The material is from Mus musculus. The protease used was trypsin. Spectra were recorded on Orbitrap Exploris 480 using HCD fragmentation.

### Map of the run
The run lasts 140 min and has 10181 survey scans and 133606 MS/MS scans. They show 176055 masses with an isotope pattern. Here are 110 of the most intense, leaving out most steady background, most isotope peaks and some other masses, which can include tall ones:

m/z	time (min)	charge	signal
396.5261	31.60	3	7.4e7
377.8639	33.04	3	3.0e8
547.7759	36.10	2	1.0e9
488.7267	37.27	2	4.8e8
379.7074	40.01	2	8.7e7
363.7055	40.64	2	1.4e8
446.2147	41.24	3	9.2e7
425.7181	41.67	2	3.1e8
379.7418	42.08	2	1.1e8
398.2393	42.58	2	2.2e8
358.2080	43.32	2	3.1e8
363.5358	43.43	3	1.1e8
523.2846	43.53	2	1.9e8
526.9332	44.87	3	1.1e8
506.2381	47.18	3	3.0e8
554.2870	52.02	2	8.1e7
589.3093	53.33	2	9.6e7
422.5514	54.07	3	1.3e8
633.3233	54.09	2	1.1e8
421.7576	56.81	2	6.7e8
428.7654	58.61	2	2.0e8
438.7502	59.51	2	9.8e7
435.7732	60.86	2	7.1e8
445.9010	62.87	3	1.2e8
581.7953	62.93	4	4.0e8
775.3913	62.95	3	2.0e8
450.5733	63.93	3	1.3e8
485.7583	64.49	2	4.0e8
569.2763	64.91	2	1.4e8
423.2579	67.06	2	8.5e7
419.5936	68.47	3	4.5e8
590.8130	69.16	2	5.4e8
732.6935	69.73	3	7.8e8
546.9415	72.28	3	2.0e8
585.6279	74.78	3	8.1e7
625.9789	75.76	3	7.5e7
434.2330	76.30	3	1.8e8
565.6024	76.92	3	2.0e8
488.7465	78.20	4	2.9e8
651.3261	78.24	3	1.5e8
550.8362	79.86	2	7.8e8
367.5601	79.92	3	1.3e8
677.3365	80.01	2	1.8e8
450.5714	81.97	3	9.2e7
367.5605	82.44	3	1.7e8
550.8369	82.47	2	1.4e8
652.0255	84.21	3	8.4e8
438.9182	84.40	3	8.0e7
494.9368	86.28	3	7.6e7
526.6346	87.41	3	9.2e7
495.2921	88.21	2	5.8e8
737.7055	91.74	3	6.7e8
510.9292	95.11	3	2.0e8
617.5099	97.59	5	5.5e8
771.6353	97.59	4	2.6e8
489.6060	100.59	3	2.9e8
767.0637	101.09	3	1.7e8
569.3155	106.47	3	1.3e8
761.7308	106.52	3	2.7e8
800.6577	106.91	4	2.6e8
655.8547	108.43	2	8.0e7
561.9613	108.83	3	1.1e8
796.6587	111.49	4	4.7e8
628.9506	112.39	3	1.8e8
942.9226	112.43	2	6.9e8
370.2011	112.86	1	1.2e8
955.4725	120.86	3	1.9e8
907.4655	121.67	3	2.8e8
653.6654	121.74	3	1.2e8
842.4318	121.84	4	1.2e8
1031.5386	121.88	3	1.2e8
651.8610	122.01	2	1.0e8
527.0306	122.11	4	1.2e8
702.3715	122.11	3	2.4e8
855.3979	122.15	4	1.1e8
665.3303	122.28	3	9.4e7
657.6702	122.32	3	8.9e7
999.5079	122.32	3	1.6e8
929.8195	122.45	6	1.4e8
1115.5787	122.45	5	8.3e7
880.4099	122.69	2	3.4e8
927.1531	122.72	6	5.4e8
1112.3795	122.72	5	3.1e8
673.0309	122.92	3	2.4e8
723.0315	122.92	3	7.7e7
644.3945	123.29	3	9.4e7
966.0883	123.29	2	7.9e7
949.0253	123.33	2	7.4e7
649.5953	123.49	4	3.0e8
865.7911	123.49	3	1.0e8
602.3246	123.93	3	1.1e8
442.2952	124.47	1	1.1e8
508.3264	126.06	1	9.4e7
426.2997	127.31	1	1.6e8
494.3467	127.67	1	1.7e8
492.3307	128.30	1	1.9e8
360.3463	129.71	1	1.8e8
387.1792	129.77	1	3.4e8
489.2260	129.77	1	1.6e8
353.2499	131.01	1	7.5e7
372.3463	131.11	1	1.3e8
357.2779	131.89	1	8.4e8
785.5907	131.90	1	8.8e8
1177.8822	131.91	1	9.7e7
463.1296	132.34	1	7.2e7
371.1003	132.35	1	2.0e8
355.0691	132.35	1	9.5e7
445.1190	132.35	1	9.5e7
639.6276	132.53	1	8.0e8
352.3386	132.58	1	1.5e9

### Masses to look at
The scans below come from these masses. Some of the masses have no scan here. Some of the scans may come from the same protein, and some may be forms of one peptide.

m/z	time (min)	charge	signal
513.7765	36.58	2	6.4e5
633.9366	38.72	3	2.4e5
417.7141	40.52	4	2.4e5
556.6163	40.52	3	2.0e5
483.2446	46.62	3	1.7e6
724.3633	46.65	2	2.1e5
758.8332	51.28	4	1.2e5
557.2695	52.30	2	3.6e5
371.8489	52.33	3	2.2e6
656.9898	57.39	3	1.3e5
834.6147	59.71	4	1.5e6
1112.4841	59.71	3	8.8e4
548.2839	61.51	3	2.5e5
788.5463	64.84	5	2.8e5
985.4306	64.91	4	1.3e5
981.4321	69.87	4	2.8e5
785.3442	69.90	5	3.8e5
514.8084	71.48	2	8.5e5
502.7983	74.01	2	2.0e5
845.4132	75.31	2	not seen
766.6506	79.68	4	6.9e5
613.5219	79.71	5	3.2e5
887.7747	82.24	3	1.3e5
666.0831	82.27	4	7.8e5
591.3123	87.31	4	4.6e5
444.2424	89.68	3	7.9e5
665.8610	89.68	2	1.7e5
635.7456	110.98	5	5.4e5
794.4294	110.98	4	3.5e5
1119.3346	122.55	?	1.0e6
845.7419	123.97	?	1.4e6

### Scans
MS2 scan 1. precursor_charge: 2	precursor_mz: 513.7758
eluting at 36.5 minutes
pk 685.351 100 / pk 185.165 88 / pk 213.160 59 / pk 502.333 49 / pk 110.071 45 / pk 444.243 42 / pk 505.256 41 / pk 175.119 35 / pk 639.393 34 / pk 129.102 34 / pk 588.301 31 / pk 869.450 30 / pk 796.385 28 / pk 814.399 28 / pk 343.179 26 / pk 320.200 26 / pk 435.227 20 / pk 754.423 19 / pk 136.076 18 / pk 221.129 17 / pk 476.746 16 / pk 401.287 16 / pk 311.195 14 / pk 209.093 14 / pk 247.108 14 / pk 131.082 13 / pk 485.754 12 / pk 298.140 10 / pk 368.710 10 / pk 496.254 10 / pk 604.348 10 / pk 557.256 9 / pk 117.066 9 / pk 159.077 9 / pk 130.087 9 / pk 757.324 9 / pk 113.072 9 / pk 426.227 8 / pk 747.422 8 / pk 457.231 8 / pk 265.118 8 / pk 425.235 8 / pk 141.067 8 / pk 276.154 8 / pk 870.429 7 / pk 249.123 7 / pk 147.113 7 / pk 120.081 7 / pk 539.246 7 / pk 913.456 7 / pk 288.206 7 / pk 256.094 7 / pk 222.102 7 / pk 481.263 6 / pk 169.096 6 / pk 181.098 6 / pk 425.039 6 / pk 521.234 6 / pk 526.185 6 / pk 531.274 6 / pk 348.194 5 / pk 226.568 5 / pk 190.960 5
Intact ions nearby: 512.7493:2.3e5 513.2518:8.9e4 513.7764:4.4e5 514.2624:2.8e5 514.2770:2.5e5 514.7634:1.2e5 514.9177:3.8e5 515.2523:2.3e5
Proposed peptide: LVEPGSPAEK
Reliability: high, 99%
Protein: Na(+)/H(+) exchange regulatory cofactor NHE-RF1 (Nherf1, P70441)
Annotation: 129.102 = y1-H2O | 130.087 = y1-NH3 | 147.113 = y1 | 169.096 = PA internal | 185.165 = a2 | 213.160 = b2 | 276.154 = y2 | 298.140 = PAE internal | 343.179 = y7++ | 426.227 = y4-H2O | 444.243 = y4 | 457.231 = y9++ | 505.256 = p-NH3++ | 531.274 = y5 | 539.246 = PGSPAE internal | 588.301 = y6 | 685.351 = y7 | 796.385 = y8-H2O | 814.399 = y8 | 913.456 = y9

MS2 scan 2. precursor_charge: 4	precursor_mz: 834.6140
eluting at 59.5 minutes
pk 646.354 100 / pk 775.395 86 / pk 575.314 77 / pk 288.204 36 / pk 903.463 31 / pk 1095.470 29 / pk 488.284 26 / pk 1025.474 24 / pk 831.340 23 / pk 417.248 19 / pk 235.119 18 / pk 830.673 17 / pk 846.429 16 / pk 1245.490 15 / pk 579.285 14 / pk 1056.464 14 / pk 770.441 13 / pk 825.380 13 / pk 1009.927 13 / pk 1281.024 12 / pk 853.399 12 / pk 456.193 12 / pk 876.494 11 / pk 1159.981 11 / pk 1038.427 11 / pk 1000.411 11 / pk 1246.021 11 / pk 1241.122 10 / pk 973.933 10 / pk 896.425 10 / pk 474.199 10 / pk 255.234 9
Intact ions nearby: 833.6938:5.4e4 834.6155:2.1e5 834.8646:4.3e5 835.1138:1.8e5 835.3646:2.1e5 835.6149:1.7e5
Proposed peptide: TAMSTPHVAEPAENEHDEQDENGAEASAELR
Reliability: fairly high, 90%
Protein: Moesin (Msn, P26041)
Annotation: 235.119 = PH internal | 288.204 = y2 | 417.248 = y3 | 474.199 = b5-H2O | 488.284 = y4 | 575.314 = y5 | 646.354 = y6 | 775.395 = y7 | 825.380 = b8 | 830.673 = b23+++ | 846.429 = y8 | 896.425 = b9 | 903.463 = y9 | 1025.474 = b10 | 1095.470 = b20++ | 1159.981 = b21++ | 1245.490 = b23++ | 1281.024 = b24++

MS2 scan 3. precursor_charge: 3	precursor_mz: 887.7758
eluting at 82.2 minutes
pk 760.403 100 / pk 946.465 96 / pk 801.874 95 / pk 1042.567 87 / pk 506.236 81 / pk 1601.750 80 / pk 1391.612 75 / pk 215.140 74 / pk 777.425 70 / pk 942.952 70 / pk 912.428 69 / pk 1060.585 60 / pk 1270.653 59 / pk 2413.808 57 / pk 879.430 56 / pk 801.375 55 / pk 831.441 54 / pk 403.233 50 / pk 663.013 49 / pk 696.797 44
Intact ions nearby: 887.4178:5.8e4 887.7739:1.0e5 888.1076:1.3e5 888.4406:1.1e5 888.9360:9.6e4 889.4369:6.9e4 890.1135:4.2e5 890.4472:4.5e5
Proposed peptide: EIGNLLHPSVPISNDEDADNKVER
Reliability: fairly high, 90%
Protein: Serine--tRNA ligase, cytoplasmic (Sars1, P26638)
Annotation: 215.140 = a2 | 403.233 = y3 | 760.403 = y6 | 777.425 = b7 | 801.375 = y14++ | 801.874 = y14++ 13C | 831.441 = y7 | 942.952 = y17++ | 946.465 = y8 | 1042.567 = b10-H2O | 1060.585 = b10 | 1391.612 = y12 | 1601.750 = y14

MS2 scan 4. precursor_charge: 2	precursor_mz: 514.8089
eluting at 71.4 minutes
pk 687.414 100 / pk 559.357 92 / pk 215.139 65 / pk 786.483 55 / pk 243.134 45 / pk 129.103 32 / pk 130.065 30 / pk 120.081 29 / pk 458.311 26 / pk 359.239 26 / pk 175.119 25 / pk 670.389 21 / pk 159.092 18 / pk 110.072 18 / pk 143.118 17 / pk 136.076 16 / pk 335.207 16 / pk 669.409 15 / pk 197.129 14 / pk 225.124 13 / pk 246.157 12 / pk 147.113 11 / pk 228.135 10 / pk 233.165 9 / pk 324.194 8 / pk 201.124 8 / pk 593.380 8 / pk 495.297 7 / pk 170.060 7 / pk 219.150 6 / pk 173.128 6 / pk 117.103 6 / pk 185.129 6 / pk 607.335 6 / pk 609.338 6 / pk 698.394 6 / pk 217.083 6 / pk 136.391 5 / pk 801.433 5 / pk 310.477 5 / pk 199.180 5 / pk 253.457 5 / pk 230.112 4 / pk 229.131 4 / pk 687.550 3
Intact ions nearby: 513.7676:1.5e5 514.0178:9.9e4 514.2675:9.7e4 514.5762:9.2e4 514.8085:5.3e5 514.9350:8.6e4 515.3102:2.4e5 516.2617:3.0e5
Proposed peptide: ELVQTVLAR
Reliability: high, 99%
Protein: AP complex subunit sigma (Ap1s2, Q3TIV9)
Annotation: 173.128 = TV-CO internal | 175.119 = y1 | 185.129 = LA internal | 201.124 = TV internal | 215.139 = a2 | 225.124 = b2-H2O | 228.135 = VQ internal | 229.131 = y2-NH3 | 230.112 = QT internal | 243.134 = b2 | 246.157 = y2 | 324.194 = b3-H2O | 335.207 = y6-H2O++ | 359.239 = y3 | 458.311 = y4 | 559.357 = y5 | 669.409 = y6-H2O | 687.414 = y6 | 786.483 = y7

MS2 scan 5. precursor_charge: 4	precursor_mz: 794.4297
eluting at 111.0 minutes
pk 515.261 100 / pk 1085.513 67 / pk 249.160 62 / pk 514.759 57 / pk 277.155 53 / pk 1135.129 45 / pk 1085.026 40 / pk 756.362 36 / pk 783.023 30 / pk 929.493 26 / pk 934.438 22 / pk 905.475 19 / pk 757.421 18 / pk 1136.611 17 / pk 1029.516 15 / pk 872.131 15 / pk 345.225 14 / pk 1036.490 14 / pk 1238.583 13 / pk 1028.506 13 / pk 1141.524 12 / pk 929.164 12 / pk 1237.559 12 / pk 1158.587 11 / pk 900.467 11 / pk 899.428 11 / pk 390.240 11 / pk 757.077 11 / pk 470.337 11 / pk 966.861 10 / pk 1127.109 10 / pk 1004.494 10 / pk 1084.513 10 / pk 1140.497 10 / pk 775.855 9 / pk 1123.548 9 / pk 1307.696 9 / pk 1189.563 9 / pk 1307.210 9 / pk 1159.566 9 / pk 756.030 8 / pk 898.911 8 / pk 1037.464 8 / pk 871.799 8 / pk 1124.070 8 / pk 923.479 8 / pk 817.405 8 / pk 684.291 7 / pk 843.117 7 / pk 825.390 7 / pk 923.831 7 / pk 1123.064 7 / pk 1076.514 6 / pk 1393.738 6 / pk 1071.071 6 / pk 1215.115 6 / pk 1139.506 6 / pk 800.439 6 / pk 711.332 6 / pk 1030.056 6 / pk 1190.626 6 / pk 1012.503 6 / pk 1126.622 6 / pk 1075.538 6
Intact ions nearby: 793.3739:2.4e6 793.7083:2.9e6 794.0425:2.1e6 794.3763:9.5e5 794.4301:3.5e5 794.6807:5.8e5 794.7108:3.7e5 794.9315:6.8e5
Proposed peptide: YLIATSEQPIAALHRDEWLRPEDLPIK
Reliability: fairly high, 90%
Protein: Serine--tRNA ligase, cytoplasmic (Sars1, P26638)
Annotation: 249.160 = a2 | 277.155 = b2 | 390.240 = b3 | 470.337 = y4 | 757.077 = y19+++ | 871.799 = y22+++ | 872.131 = y22+++ 13C | 905.475 = y23+++ | 929.164 = y24+++ | 929.493 = y24+++ 13C | 966.861 = y25+++ | 1030.056 = y17++ | 1126.622 = y19-NH3++ | 1135.129 = y19++ | 1190.626 = y20-NH3++ | 1307.210 = y22++

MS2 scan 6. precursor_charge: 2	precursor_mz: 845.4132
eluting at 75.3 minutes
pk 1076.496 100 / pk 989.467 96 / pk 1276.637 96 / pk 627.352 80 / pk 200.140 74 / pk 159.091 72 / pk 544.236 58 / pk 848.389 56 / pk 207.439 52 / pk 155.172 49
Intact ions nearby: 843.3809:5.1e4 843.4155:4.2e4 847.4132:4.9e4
Proposed peptide: NLWSLSGQGTNQQEK
Reliability: low, 60%
Other contenders: something unlisted (low, 40%)
Protein: Protein mono-ADP-ribosyltransferase PARP9 (Parp9, Q8CAS9), if the peptide is right
Annotation: 159.091 = imm. W | 200.140 = a2 | 989.467 = y9 | 1076.496 = y10 | 1276.637 = y12

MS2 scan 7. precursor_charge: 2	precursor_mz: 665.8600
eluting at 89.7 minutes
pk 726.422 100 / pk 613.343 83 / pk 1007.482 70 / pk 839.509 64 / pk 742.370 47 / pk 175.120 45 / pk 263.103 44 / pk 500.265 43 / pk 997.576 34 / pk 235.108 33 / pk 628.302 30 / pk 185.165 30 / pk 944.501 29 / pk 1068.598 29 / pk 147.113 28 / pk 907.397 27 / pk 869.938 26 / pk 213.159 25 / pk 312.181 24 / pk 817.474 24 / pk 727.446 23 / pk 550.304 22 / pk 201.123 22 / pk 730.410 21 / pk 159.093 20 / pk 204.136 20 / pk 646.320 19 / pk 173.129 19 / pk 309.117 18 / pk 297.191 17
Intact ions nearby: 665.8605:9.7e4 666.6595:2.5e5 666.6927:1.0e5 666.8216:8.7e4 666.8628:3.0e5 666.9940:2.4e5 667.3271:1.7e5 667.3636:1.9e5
Proposed peptide: FDAGTLLLSTHR
Reliability: high, 99%
Protein: Vacuolar protein-sorting-associated protein 36 (Vps36, Q91XD6)
Annotation: 173.129 = LS-CO internal | 175.120 = y1 | 201.123 = LS internal | 235.108 = a2 | 263.103 = b2 | 312.181 = y2 | 500.265 = y4 | 613.343 = y5 | 726.422 = y6 | 839.509 = y7 | 997.576 = y9 | 1068.598 = y10
Probable second peptide in the scan: SRSDVTM(ox)NFDVENAVLGK/3 at m/z 666.66, with 147.113 = y1 | 204.136 = y2 | 646.320 = b6 | 730.410 = y7 | 907.397 = b8 | 944.501 = y9

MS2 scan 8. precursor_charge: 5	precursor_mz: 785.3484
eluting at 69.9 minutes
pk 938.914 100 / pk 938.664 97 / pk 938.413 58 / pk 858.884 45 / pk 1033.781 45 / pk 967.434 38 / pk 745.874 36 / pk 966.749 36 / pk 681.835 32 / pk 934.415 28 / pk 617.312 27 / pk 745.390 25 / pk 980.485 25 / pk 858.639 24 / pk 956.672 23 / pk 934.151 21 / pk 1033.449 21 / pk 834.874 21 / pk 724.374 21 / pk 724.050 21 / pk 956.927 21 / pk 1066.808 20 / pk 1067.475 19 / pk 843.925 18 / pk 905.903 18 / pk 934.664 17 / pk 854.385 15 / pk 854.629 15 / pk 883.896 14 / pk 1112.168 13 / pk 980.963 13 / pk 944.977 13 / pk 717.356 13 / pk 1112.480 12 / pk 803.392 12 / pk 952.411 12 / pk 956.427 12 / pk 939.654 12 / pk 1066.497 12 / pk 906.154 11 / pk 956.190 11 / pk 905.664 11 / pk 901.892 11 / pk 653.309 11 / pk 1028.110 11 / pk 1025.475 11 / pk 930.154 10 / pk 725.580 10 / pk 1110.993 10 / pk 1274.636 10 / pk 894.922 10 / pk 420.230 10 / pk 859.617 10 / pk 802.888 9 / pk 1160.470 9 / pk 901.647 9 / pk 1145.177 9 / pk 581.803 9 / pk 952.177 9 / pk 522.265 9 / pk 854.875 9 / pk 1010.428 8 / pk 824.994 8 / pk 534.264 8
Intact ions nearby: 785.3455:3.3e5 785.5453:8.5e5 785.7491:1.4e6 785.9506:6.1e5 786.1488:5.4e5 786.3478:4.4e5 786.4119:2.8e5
Proposed peptide: TAMSTPHVAEPAENEHDEQDENGAEASAELRADAMAK
Reliability: fairly high, 90%
Protein: Moesin (Msn, P26041)
Annotation: 420.230 = y4 | 581.803 = y11++ | 617.312 = y12++ | 681.835 = y13++ | 717.356 = y14++ | 745.874 = y15++ | 802.888 = y16++ | 803.392 = y16++ 13C | 858.884 = y17-NH3++ | 934.415 = y26+++ | 966.749 = y27+++ | 1025.475 = b10 | 1033.449 = y29+++ | 1033.781 = y29+++ 13C | 1110.993 = y21++ | 1112.168 = y31+++

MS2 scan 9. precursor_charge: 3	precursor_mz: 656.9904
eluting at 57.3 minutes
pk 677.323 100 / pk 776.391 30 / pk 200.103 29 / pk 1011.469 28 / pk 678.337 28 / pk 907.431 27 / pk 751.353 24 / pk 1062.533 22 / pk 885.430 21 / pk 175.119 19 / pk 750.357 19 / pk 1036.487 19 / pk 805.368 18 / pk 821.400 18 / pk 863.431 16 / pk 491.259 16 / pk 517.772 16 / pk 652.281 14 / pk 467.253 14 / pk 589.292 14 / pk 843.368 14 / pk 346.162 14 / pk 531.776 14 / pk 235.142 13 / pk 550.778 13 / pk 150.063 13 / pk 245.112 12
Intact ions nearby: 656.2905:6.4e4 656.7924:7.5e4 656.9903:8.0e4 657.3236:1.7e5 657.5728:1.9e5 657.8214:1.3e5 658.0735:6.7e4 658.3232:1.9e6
Proposed peptide: AQLQQHNLEMVGESTRQ
Reliability: fairly high, 90%
Protein: Upstream stimulatory factor 2 (Usf2, Q64705)
Annotation: 200.103 = b2 | 467.253 = b8++ | 491.259 = y4 | 531.776 = b9++ | 677.323 = y6 | 776.391 = y7 | 885.430 = y15++ | 907.431 = y8 | 1036.487 = y9 | 1062.533 = b9

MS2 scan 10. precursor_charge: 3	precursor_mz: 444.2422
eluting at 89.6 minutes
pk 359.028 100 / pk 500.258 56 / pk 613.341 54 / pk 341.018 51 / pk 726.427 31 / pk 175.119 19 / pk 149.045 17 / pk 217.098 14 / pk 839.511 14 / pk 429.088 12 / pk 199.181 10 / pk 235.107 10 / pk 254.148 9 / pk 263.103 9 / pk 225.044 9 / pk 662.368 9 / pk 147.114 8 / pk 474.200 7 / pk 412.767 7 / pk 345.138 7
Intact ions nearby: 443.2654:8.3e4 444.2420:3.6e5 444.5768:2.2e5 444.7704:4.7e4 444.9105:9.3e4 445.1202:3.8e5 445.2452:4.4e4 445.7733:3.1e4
The same neutral mass as scan 7, in a different charge state and at about the same time. Shared peaks include that scan's b2, y1, y4, y5, y6 and y7.
Proposed peptide: FDAGTLLLSTHR
Reliability: high, 99%
Protein: Vacuolar protein-sorting-associated protein 36 (Vps36, Q91XD6)
Annotation: 175.119 = y1 | 235.107 = a2 | 263.103 = b2 | 345.138 = DAGT internal | 474.200 = b5-H2O | 500.258 = y4 | 613.341 = y5 | 726.427 = y6 | 839.511 = y7

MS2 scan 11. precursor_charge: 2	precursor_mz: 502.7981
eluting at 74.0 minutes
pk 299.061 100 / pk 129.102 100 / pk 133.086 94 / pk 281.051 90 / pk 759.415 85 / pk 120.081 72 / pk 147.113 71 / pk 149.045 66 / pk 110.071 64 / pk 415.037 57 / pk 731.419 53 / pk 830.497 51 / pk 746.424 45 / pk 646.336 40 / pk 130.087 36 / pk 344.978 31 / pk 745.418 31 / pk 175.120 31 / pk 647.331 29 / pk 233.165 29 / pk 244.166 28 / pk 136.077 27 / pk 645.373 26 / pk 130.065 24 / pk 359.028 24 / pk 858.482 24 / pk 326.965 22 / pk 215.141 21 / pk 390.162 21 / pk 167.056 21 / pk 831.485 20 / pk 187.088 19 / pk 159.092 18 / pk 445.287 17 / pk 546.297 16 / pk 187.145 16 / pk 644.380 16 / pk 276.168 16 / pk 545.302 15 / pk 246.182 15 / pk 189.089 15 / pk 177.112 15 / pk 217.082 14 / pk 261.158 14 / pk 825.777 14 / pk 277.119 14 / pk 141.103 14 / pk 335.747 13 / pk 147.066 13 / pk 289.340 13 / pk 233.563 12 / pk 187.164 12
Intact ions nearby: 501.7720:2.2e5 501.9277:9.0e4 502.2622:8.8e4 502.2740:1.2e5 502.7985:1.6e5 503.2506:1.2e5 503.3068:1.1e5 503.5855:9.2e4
Proposed peptide: unidentified

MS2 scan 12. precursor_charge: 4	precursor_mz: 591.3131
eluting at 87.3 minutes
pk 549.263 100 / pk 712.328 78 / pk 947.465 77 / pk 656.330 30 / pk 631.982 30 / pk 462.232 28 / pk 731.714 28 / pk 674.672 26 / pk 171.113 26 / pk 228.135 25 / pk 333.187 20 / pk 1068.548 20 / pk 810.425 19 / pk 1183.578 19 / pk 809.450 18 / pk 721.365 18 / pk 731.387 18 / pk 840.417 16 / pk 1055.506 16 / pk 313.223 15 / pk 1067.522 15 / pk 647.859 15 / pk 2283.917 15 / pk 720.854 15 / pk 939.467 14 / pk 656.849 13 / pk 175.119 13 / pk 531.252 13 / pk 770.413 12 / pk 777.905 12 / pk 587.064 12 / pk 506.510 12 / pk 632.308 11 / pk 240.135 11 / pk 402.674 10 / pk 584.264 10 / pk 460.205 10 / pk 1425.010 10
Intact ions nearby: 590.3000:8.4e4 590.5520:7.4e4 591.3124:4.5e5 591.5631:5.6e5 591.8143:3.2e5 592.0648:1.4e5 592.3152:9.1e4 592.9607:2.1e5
Proposed peptide: GLGLKPENLEKDLDKYSESAR
Reliability: high, 99%
Protein: Lysophosphatidylcholine acyltransferase 1 (Lpcat1, Q3TFD2)
Annotation: 171.113 = b2 | 175.119 = y1 | 228.135 = b3 | 333.187 = y3 | 462.232 = y4 | 531.252 = y5-H2O | 549.263 = y5 | 587.064 = p-NH3++++ | 631.982 = y16+++ | 647.859 = b12++ | 656.330 = y11++ | 674.672 = y17+++ | 712.328 = y6 | 720.854 = y12++ | 731.387 = y19+++ | 809.450 = b8 | 840.417 = y7 | 947.465 = y16++ | 1068.548 = y9 | 1183.578 = y10

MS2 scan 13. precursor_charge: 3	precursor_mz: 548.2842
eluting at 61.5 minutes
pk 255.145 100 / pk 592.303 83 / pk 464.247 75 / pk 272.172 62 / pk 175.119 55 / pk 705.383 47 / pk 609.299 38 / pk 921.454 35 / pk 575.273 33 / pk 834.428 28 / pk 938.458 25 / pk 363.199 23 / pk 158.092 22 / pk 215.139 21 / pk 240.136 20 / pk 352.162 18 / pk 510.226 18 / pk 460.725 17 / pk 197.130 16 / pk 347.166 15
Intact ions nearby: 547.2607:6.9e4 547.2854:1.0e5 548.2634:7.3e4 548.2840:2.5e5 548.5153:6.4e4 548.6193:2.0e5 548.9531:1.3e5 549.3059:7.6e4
Proposed peptide: KEHDVLSELQTSTR
Reliability: high, 99%
Protein: Protein mono-ADP-ribosyltransferase PARP9 (Parp9, Q8CAS9)
Annotation: 158.092 = y1-NH3 | 175.119 = y1 | 240.136 = b2-H2O | 352.162 = HDV internal | 363.199 = y3 | 460.725 = b8-H2O++ | 464.247 = y4 | 510.226 = b4 | 575.273 = y5-NH3 | 592.303 = y5 | 609.299 = b5 | 705.383 = y6 | 834.428 = y7 | 921.454 = y8 | 938.458 = b8

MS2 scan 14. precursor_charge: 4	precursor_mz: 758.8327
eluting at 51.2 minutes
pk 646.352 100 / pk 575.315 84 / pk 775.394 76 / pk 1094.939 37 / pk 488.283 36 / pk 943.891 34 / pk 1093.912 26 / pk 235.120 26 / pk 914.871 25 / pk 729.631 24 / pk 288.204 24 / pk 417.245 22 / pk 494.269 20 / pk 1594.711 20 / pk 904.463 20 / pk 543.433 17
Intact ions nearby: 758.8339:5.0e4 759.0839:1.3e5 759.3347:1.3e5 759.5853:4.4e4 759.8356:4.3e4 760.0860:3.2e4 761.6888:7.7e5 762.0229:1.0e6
Against scan 2, this peptide measures about 303.13 Da lighter. Shared peaks include scan 2's y2, y3, y4, y5, y6 and y7. Shifted by that mass, divided by the ion's charge: scan 2's b20++ to 943.891 (b17++ here), b23+++ to 729.631 (b20+++ here).
Proposed peptide: STPHVAEPAENEHDEQDENGAEASAELR
Reliability: fairly high, 90%
Protein: Moesin (Msn, P26041)
Annotation: 235.120 = PH internal | 288.204 = y2 | 417.245 = y3 | 488.283 = y4 | 575.315 = y5 | 646.352 = y6 | 729.631 = b20+++ | 775.394 = y7 | 943.891 = b17++

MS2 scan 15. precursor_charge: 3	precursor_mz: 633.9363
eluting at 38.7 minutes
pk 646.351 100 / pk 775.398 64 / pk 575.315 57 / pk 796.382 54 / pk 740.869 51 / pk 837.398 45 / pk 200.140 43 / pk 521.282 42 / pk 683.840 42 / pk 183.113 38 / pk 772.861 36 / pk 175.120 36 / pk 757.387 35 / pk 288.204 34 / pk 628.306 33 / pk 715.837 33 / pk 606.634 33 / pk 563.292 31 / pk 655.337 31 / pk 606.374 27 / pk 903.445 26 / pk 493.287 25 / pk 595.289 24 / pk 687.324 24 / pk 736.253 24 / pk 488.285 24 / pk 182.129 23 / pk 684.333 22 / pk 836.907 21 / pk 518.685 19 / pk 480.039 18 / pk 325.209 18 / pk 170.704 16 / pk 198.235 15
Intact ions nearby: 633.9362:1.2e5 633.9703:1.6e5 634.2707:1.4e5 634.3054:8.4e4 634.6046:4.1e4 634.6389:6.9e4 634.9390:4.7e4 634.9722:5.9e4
Against scan 14, this peptide measures about 1132.51 Da lighter. Recurring here: that scan's y2, y4, y5, y6 and y7.
Proposed peptide: EHDEQDENGAEASAELR
Reliability: fairly high, 90%
Protein: Moesin (Msn, P26041)
Annotation: 175.120 = y1 | 288.204 = y2 | 488.285 = y4 | 518.685 = b9-H2O++ | 575.315 = y5 | 646.351 = y6 | 736.253 = b6-H2O | 757.387 = y7-H2O | 775.398 = y7 | 903.445 = y9

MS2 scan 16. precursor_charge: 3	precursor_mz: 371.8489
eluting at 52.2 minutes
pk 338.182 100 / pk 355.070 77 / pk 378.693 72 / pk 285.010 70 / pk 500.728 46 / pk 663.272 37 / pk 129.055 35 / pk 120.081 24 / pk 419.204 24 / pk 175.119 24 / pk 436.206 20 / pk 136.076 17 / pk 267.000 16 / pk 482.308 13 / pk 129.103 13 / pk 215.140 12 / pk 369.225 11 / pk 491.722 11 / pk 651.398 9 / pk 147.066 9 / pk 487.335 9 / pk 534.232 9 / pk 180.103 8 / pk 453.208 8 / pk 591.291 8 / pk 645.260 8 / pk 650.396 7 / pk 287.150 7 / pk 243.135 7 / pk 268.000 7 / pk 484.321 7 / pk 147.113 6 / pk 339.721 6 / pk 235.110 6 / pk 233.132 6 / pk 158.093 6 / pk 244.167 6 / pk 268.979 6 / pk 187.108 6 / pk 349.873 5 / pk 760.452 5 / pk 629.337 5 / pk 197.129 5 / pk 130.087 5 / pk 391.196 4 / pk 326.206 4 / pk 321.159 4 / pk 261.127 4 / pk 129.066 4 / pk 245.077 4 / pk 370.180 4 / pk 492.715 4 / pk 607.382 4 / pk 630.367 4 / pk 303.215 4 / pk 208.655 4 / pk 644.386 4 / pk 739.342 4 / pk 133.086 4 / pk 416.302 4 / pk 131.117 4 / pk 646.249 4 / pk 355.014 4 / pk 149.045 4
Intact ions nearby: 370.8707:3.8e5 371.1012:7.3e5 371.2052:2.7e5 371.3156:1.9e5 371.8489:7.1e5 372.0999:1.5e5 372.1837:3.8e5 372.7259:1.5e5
Proposed peptide: LEDFRDYR
Reliability: high, 99%
Protein: Alpha-actinin-4 (Actn4, P57780) (or a close relative)
Annotation: 120.081 = imm. F | 136.076 = imm. Y | 158.093 = y1-NH3 | 175.119 = y1 | 215.140 = a2 | 243.135 = b2 | 245.077 = ED internal | 321.159 = y2-NH3 | 338.182 = y2 | 370.180 = y5-NH3++ | 378.693 = y5++ | 419.204 = DFR internal | 436.206 = y6++ | 453.208 = y3 | 491.722 = y7-H2O++ | 500.728 = y7++ | 534.232 = DFRD internal

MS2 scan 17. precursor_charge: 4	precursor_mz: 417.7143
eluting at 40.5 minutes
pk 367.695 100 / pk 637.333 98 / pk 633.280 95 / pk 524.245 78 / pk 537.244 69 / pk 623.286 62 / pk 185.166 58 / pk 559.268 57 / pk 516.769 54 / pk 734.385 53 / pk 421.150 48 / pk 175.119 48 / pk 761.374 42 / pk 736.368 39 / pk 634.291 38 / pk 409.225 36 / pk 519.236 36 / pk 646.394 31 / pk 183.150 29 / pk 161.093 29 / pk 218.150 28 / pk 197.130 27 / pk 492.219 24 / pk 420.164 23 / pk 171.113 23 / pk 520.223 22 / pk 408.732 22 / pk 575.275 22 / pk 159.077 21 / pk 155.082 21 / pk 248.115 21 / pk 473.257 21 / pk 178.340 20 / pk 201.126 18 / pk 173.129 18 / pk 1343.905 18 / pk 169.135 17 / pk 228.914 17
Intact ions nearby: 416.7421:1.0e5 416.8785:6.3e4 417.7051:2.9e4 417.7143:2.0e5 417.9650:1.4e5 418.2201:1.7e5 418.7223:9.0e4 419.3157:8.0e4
Proposed peptide: QHGDVVSAIKGGGDEAK
Reliability: fairly high, 90%
Protein: Na(+)/H(+) exchange regulatory cofactor NHE-RF1 (Nherf1, P70441)
Annotation: 201.126 = y2-NH3 | 218.150 = y2 | 248.115 = b2-H2O | 420.164 = b4-H2O | 421.150 = b4-NH3 | 473.257 = y10++ | 516.769 = y11++ | 519.236 = y5 | 520.223 = b5-NH3 | 537.244 = b5 | 633.280 = y7 | 761.374 = y8

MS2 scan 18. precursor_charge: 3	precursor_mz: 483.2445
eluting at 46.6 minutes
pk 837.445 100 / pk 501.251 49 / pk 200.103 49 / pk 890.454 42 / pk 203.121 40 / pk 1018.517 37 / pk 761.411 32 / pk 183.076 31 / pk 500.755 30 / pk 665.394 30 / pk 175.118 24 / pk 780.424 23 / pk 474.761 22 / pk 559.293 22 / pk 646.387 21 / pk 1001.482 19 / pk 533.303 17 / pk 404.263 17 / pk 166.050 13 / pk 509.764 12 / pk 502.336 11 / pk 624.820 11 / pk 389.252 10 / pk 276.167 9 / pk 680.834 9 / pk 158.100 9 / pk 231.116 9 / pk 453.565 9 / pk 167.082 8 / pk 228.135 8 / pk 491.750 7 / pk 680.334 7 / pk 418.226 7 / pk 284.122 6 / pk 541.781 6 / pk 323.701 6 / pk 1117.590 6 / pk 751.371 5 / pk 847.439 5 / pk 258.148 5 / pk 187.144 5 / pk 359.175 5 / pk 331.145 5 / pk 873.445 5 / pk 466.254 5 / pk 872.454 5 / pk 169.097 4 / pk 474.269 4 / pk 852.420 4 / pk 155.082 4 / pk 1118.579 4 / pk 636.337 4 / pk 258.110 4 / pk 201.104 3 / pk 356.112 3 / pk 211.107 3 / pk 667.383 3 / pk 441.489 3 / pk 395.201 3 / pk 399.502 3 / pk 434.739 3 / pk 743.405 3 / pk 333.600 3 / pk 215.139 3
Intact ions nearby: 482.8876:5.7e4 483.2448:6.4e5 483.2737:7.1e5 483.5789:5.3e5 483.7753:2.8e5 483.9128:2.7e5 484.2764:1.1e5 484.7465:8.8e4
Proposed peptide: AQMVQEDLEKTR
Reliability: high, 99%
Protein: Moesin (Msn, P26041)
Annotation: 175.118 = y1 | 183.076 = b2-NH3 | 200.103 = b2 | 201.104 = b2 13C | 203.121 = MV-CO internal | 228.135 = VQ internal | 231.116 = MV internal | 258.110 = QE internal | 258.148 = y4-H2O++ | 276.167 = y2 | 323.701 = y5++ | 331.145 = b3 | 359.175 = QMV internal | 404.263 = y3 | 500.755 = y8-H2O++ | 501.251 = y8-NH3++ | 509.764 = y8++ | 533.303 = y4 | 559.293 = y9++ | 624.820 = y10++ | 646.387 = y5 | 680.334 = y11-NH3++ | 680.834 = y11-NH3++ 13C | 743.405 = y6-H2O | 761.411 = y6 | 872.454 = y7-H2O | 873.445 = y7-NH3 | 890.454 = y7 | 1001.482 = y8-NH3 | 1018.517 = y8 | 1117.590 = y9
Probable second peptide in the scan: KGDYITIR/2 at m/z 483.27, with 389.252 = y3 | 502.336 = y4 | 780.424 = y6 | 837.445 = y7

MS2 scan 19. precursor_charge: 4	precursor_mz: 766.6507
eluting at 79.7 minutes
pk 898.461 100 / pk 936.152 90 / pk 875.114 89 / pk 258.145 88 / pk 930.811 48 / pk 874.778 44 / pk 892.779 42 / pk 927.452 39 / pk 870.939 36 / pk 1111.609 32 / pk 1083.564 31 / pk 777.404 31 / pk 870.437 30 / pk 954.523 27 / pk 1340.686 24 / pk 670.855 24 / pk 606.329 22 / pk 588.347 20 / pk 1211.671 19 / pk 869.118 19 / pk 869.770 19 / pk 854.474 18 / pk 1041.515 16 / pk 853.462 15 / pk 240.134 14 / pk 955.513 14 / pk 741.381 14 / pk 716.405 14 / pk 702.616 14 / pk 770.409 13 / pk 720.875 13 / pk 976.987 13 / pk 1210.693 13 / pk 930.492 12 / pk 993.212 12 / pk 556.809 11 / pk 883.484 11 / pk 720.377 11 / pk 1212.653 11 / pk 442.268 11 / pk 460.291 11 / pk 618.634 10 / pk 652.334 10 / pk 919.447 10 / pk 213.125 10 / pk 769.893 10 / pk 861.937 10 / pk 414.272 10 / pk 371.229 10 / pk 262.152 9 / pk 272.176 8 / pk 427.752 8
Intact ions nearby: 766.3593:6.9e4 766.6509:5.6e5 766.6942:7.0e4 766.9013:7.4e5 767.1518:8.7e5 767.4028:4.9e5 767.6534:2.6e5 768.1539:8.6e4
Proposed peptide: SGLLAGDRLVEVNGENVEKETHQQVVSR
Reliability: high, 99%
Protein: Na(+)/H(+) exchange regulatory cofactor NHE-RF1 (Nherf1, P70441)
Annotation: 240.134 = b3-H2O | 258.145 = b3 | 262.152 = y2 | 371.229 = b4 | 414.272 = a5 | 442.268 = b5 | 460.291 = y4 | 588.347 = y5 | 606.329 = y10++ | 618.634 = y16+++ | 670.855 = y11++ | 716.405 = y6 | 720.377 = y12++ | 720.875 = y12++ 13C | 770.409 = b8 | 777.404 = y13++ | 853.462 = y7 | 861.937 = y15-NH3++ | 870.437 = y15++ | 870.939 = y15++ 13C | 874.778 = y23+++ | 875.114 = y23+++ 13C | 883.484 = b9 | 898.461 = y24+++ | 927.452 = y16++ | 936.152 = y25+++ | 954.523 = y8 | 976.987 = y17++ | 1041.515 = y18++ | 1083.564 = y9 | 1111.609 = b11 | 1210.693 = b12 | 1211.671 = y10 | 1340.686 = y11

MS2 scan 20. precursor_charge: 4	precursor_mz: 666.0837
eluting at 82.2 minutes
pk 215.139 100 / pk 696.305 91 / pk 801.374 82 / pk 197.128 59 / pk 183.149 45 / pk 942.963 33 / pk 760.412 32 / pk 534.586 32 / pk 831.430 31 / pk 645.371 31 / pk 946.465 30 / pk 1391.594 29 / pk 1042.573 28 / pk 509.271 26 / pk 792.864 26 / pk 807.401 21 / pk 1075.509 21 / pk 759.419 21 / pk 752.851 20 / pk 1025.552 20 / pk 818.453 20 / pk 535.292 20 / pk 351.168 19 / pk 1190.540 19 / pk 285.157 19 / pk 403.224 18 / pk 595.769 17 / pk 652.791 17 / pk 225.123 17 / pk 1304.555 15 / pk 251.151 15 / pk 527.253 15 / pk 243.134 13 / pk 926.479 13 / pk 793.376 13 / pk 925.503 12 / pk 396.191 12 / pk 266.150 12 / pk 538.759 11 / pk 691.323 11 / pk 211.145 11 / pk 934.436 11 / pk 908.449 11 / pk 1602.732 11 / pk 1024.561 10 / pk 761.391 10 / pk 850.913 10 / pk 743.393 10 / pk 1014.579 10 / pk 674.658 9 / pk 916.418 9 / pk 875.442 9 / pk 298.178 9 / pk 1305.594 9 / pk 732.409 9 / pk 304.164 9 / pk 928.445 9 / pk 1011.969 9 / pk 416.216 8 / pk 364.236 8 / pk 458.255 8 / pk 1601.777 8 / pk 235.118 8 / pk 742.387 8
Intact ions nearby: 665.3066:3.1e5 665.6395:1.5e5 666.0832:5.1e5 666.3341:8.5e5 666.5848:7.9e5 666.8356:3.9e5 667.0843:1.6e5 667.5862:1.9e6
The same neutral mass as scan 3, in a different charge state and at about the same time. Shared peaks include scan 3's y3, y7, y8, y12, y14++ and y17++.
Proposed peptide: EIGNLLHPSVPISNDEDADNKVER
Reliability: high, 99%
Protein: Serine--tRNA ligase, cytoplasmic (Sars1, P26638)
Annotation: 183.149 = PI-CO internal | 197.128 = VP internal | 211.145 = PI internal | 215.139 = a2 | 225.123 = b2-H2O | 235.118 = HP internal | 243.134 = b2 | 251.151 = LH internal | 285.157 = IGN internal | 298.178 = PIS internal | 304.164 = y2 | 364.236 = LLH internal | 396.191 = b4-H2O | 403.224 = y3 | 416.216 = y7++ | 509.271 = b5-H2O | 534.586 = y14+++ | 595.769 = y10++ | 645.371 = y5 | 652.791 = y11++ | 674.658 = y18+++ | 696.305 = y12++ | 742.387 = y6-H2O | 752.851 = y13++ | 759.419 = b7-H2O | 760.412 = b7-NH3 | 792.864 = y14-NH3++ | 801.374 = y14++ | 831.430 = y7 | 850.913 = y15++ | 928.445 = y8-H2O | 934.436 = y17-NH3++ | 942.963 = y17++ | 946.465 = y8 | 1042.573 = b10-H2O | 1075.509 = y9 | 1190.540 = y10 | 1304.555 = y11 | 1391.594 = y12

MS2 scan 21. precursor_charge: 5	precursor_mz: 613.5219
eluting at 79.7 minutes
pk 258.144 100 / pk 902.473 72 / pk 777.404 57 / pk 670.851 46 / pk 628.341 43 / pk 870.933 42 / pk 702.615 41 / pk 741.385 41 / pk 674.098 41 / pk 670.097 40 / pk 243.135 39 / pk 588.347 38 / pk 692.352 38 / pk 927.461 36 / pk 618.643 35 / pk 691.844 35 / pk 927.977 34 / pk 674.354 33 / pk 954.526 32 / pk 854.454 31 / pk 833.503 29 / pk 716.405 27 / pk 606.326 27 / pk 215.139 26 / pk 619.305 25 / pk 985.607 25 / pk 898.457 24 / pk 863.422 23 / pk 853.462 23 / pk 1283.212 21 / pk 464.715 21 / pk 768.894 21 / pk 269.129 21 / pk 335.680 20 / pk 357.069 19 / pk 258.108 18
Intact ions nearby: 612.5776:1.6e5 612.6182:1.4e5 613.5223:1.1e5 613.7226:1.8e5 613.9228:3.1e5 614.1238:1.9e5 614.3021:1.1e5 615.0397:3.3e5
Same neutral mass as scan 19, at another charge and at about the same time. The peaks in common include that scan's y7, y8, y10++, y11++, y13++, y16++, y16+++ and y24+++.
Proposed peptide: SGLLAGDRLVEVNGENVEKETHQQVVSR
Reliability: fairly high, 90%
Protein: Na(+)/H(+) exchange regulatory cofactor NHE-RF1 (Nherf1, P70441)
Annotation: 258.144 = b3 | 588.347 = y5 | 606.326 = y10++ | 618.643 = y16+++ | 670.851 = y11++ | 716.405 = y6 | 768.894 = y13-NH3++ | 777.404 = y13++ | 853.462 = y7 | 898.457 = y24+++ | 927.461 = y16++ | 954.526 = y8

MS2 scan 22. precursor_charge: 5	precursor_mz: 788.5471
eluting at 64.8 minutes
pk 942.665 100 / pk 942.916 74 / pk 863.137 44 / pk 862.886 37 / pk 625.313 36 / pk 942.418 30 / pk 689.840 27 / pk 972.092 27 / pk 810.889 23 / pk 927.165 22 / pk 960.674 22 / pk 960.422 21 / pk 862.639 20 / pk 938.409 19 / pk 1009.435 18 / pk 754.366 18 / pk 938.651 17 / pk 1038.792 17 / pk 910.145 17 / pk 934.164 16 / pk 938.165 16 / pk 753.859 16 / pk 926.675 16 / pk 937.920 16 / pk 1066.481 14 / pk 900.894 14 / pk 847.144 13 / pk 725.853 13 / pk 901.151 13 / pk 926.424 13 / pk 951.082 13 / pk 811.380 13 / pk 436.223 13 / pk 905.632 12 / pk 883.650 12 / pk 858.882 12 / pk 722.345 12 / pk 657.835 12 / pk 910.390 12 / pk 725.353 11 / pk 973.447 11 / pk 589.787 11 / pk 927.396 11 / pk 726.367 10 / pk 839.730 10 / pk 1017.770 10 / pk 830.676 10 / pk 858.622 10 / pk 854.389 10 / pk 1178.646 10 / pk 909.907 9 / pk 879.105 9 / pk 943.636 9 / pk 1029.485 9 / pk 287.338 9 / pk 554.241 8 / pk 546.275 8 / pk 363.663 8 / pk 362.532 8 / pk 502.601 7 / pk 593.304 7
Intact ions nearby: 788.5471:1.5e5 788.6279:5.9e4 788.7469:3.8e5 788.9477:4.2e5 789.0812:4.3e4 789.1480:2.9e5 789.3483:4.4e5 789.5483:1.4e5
Compared with scan 8, the neutral mass is about 15.99 Da heavier. Shifted by that mass, divided by the ion's charge: that scan's y4 to 436.223, y11++ to 589.787, y12++ to 625.313, y13++ to 689.840, y14++ to 725.353.
Proposed peptide: TAMSTPHVAEPAENEHDEQDENGAEASAELRADAM(ox)AK
Reliability: fairly high, 90%
Protein: Moesin (Msn, P26041)
Annotation: 363.663 = b7++ | 436.223 = y4 | 546.275 = y10++ | 589.787 = y11++ | 625.313 = y12++ | 657.835 = y13-CH4SO++ | 689.840 = y13++ | 725.353 = y14++ | 725.853 = y14++ 13C | 753.859 = y15++ | 754.366 = y15++ 13C | 810.889 = y16++ | 830.676 = b23+++ | 900.894 = b17-NH3++ | 972.092 = y27+++ | 1038.792 = y29+++

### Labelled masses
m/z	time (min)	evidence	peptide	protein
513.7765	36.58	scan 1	LVEPGSPAEK	Nherf1
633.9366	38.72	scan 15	EHDEQDENGAEASAELR	Msn
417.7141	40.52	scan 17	QHGDVVSAIKGGGDEAK	Nherf1
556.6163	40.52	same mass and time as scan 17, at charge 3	QHGDVVSAIKGGGDEAK	Nherf1
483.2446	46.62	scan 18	AQMVQEDLEKTR	Msn
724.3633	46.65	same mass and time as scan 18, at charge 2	AQMVQEDLEKTR	Msn
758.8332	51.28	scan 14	STPHVAEPAENEHDEQDENGAEASAELR	Msn
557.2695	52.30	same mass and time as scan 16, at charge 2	LEDFRDYR	Actn4 (or a close relative)
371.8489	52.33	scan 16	LEDFRDYR	Actn4 (or a close relative)
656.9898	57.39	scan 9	AQLQQHNLEMVGESTRQ	Usf2
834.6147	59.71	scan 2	TAMSTPHVAEPAENEHDEQDENGAEASAELR	Msn
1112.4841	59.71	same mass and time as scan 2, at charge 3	TAMSTPHVAEPAENEHDEQDENGAEASAELR	Msn
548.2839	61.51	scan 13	KEHDVLSELQTSTR	Parp9
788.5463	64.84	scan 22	TAMSTPHVAEPAENEHDEQDENGAEASAELRADAM(ox)AK	Msn
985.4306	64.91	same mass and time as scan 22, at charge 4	TAMSTPHVAEPAENEHDEQDENGAEASAELRADAM(ox)AK	Msn
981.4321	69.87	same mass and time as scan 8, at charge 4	TAMSTPHVAEPAENEHDEQDENGAEASAELRADAMAK	Msn
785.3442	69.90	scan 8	TAMSTPHVAEPAENEHDEQDENGAEASAELRADAMAK	Msn
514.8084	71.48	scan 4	ELVQTVLAR	Ap1s2
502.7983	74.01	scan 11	unknown	-
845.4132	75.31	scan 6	NLWSLSGQGTNQQEK (uncertain)	Parp9, if the peptide is right
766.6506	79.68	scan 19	SGLLAGDRLVEVNGENVEKETHQQVVSR	Nherf1
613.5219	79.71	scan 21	SGLLAGDRLVEVNGENVEKETHQQVVSR	Nherf1
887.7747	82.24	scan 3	EIGNLLHPSVPISNDEDADNKVER	Sars1
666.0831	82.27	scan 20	EIGNLLHPSVPISNDEDADNKVER	Sars1
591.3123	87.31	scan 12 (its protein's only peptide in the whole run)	GLGLKPENLEKDLDKYSESAR	Lpcat1 (rests on one peptide)
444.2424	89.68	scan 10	FDAGTLLLSTHR	Vps36
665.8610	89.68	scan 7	FDAGTLLLSTHR	Vps36
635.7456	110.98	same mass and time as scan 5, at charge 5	YLIATSEQPIAALHRDEWLRPEDLPIK	Sars1
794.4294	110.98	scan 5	YLIATSEQPIAALHRDEWLRPEDLPIK	Sars1
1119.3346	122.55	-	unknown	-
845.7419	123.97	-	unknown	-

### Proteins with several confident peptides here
- Scans 1, 17, 19 and 21: 3 peptides of Na(+)/H(+) exchange regulatory cofactor NHE-RF1 (Nherf1, P70441). These scans cover residues 41-78 and 206-222 of its 355 residues.
- Scans 2, 8, 14, 15, 18 and 22: 5 peptides of Moesin (Msn, P26041). These scans cover residues 449-460 and 465-501 of its 577 residues.
- Scans 3, 5 and 20: 2 peptides of Serine--tRNA ligase, cytoplasmic (Sars1, P26638). These scans cover residues 134-157 and 267-293 of its 512 residues.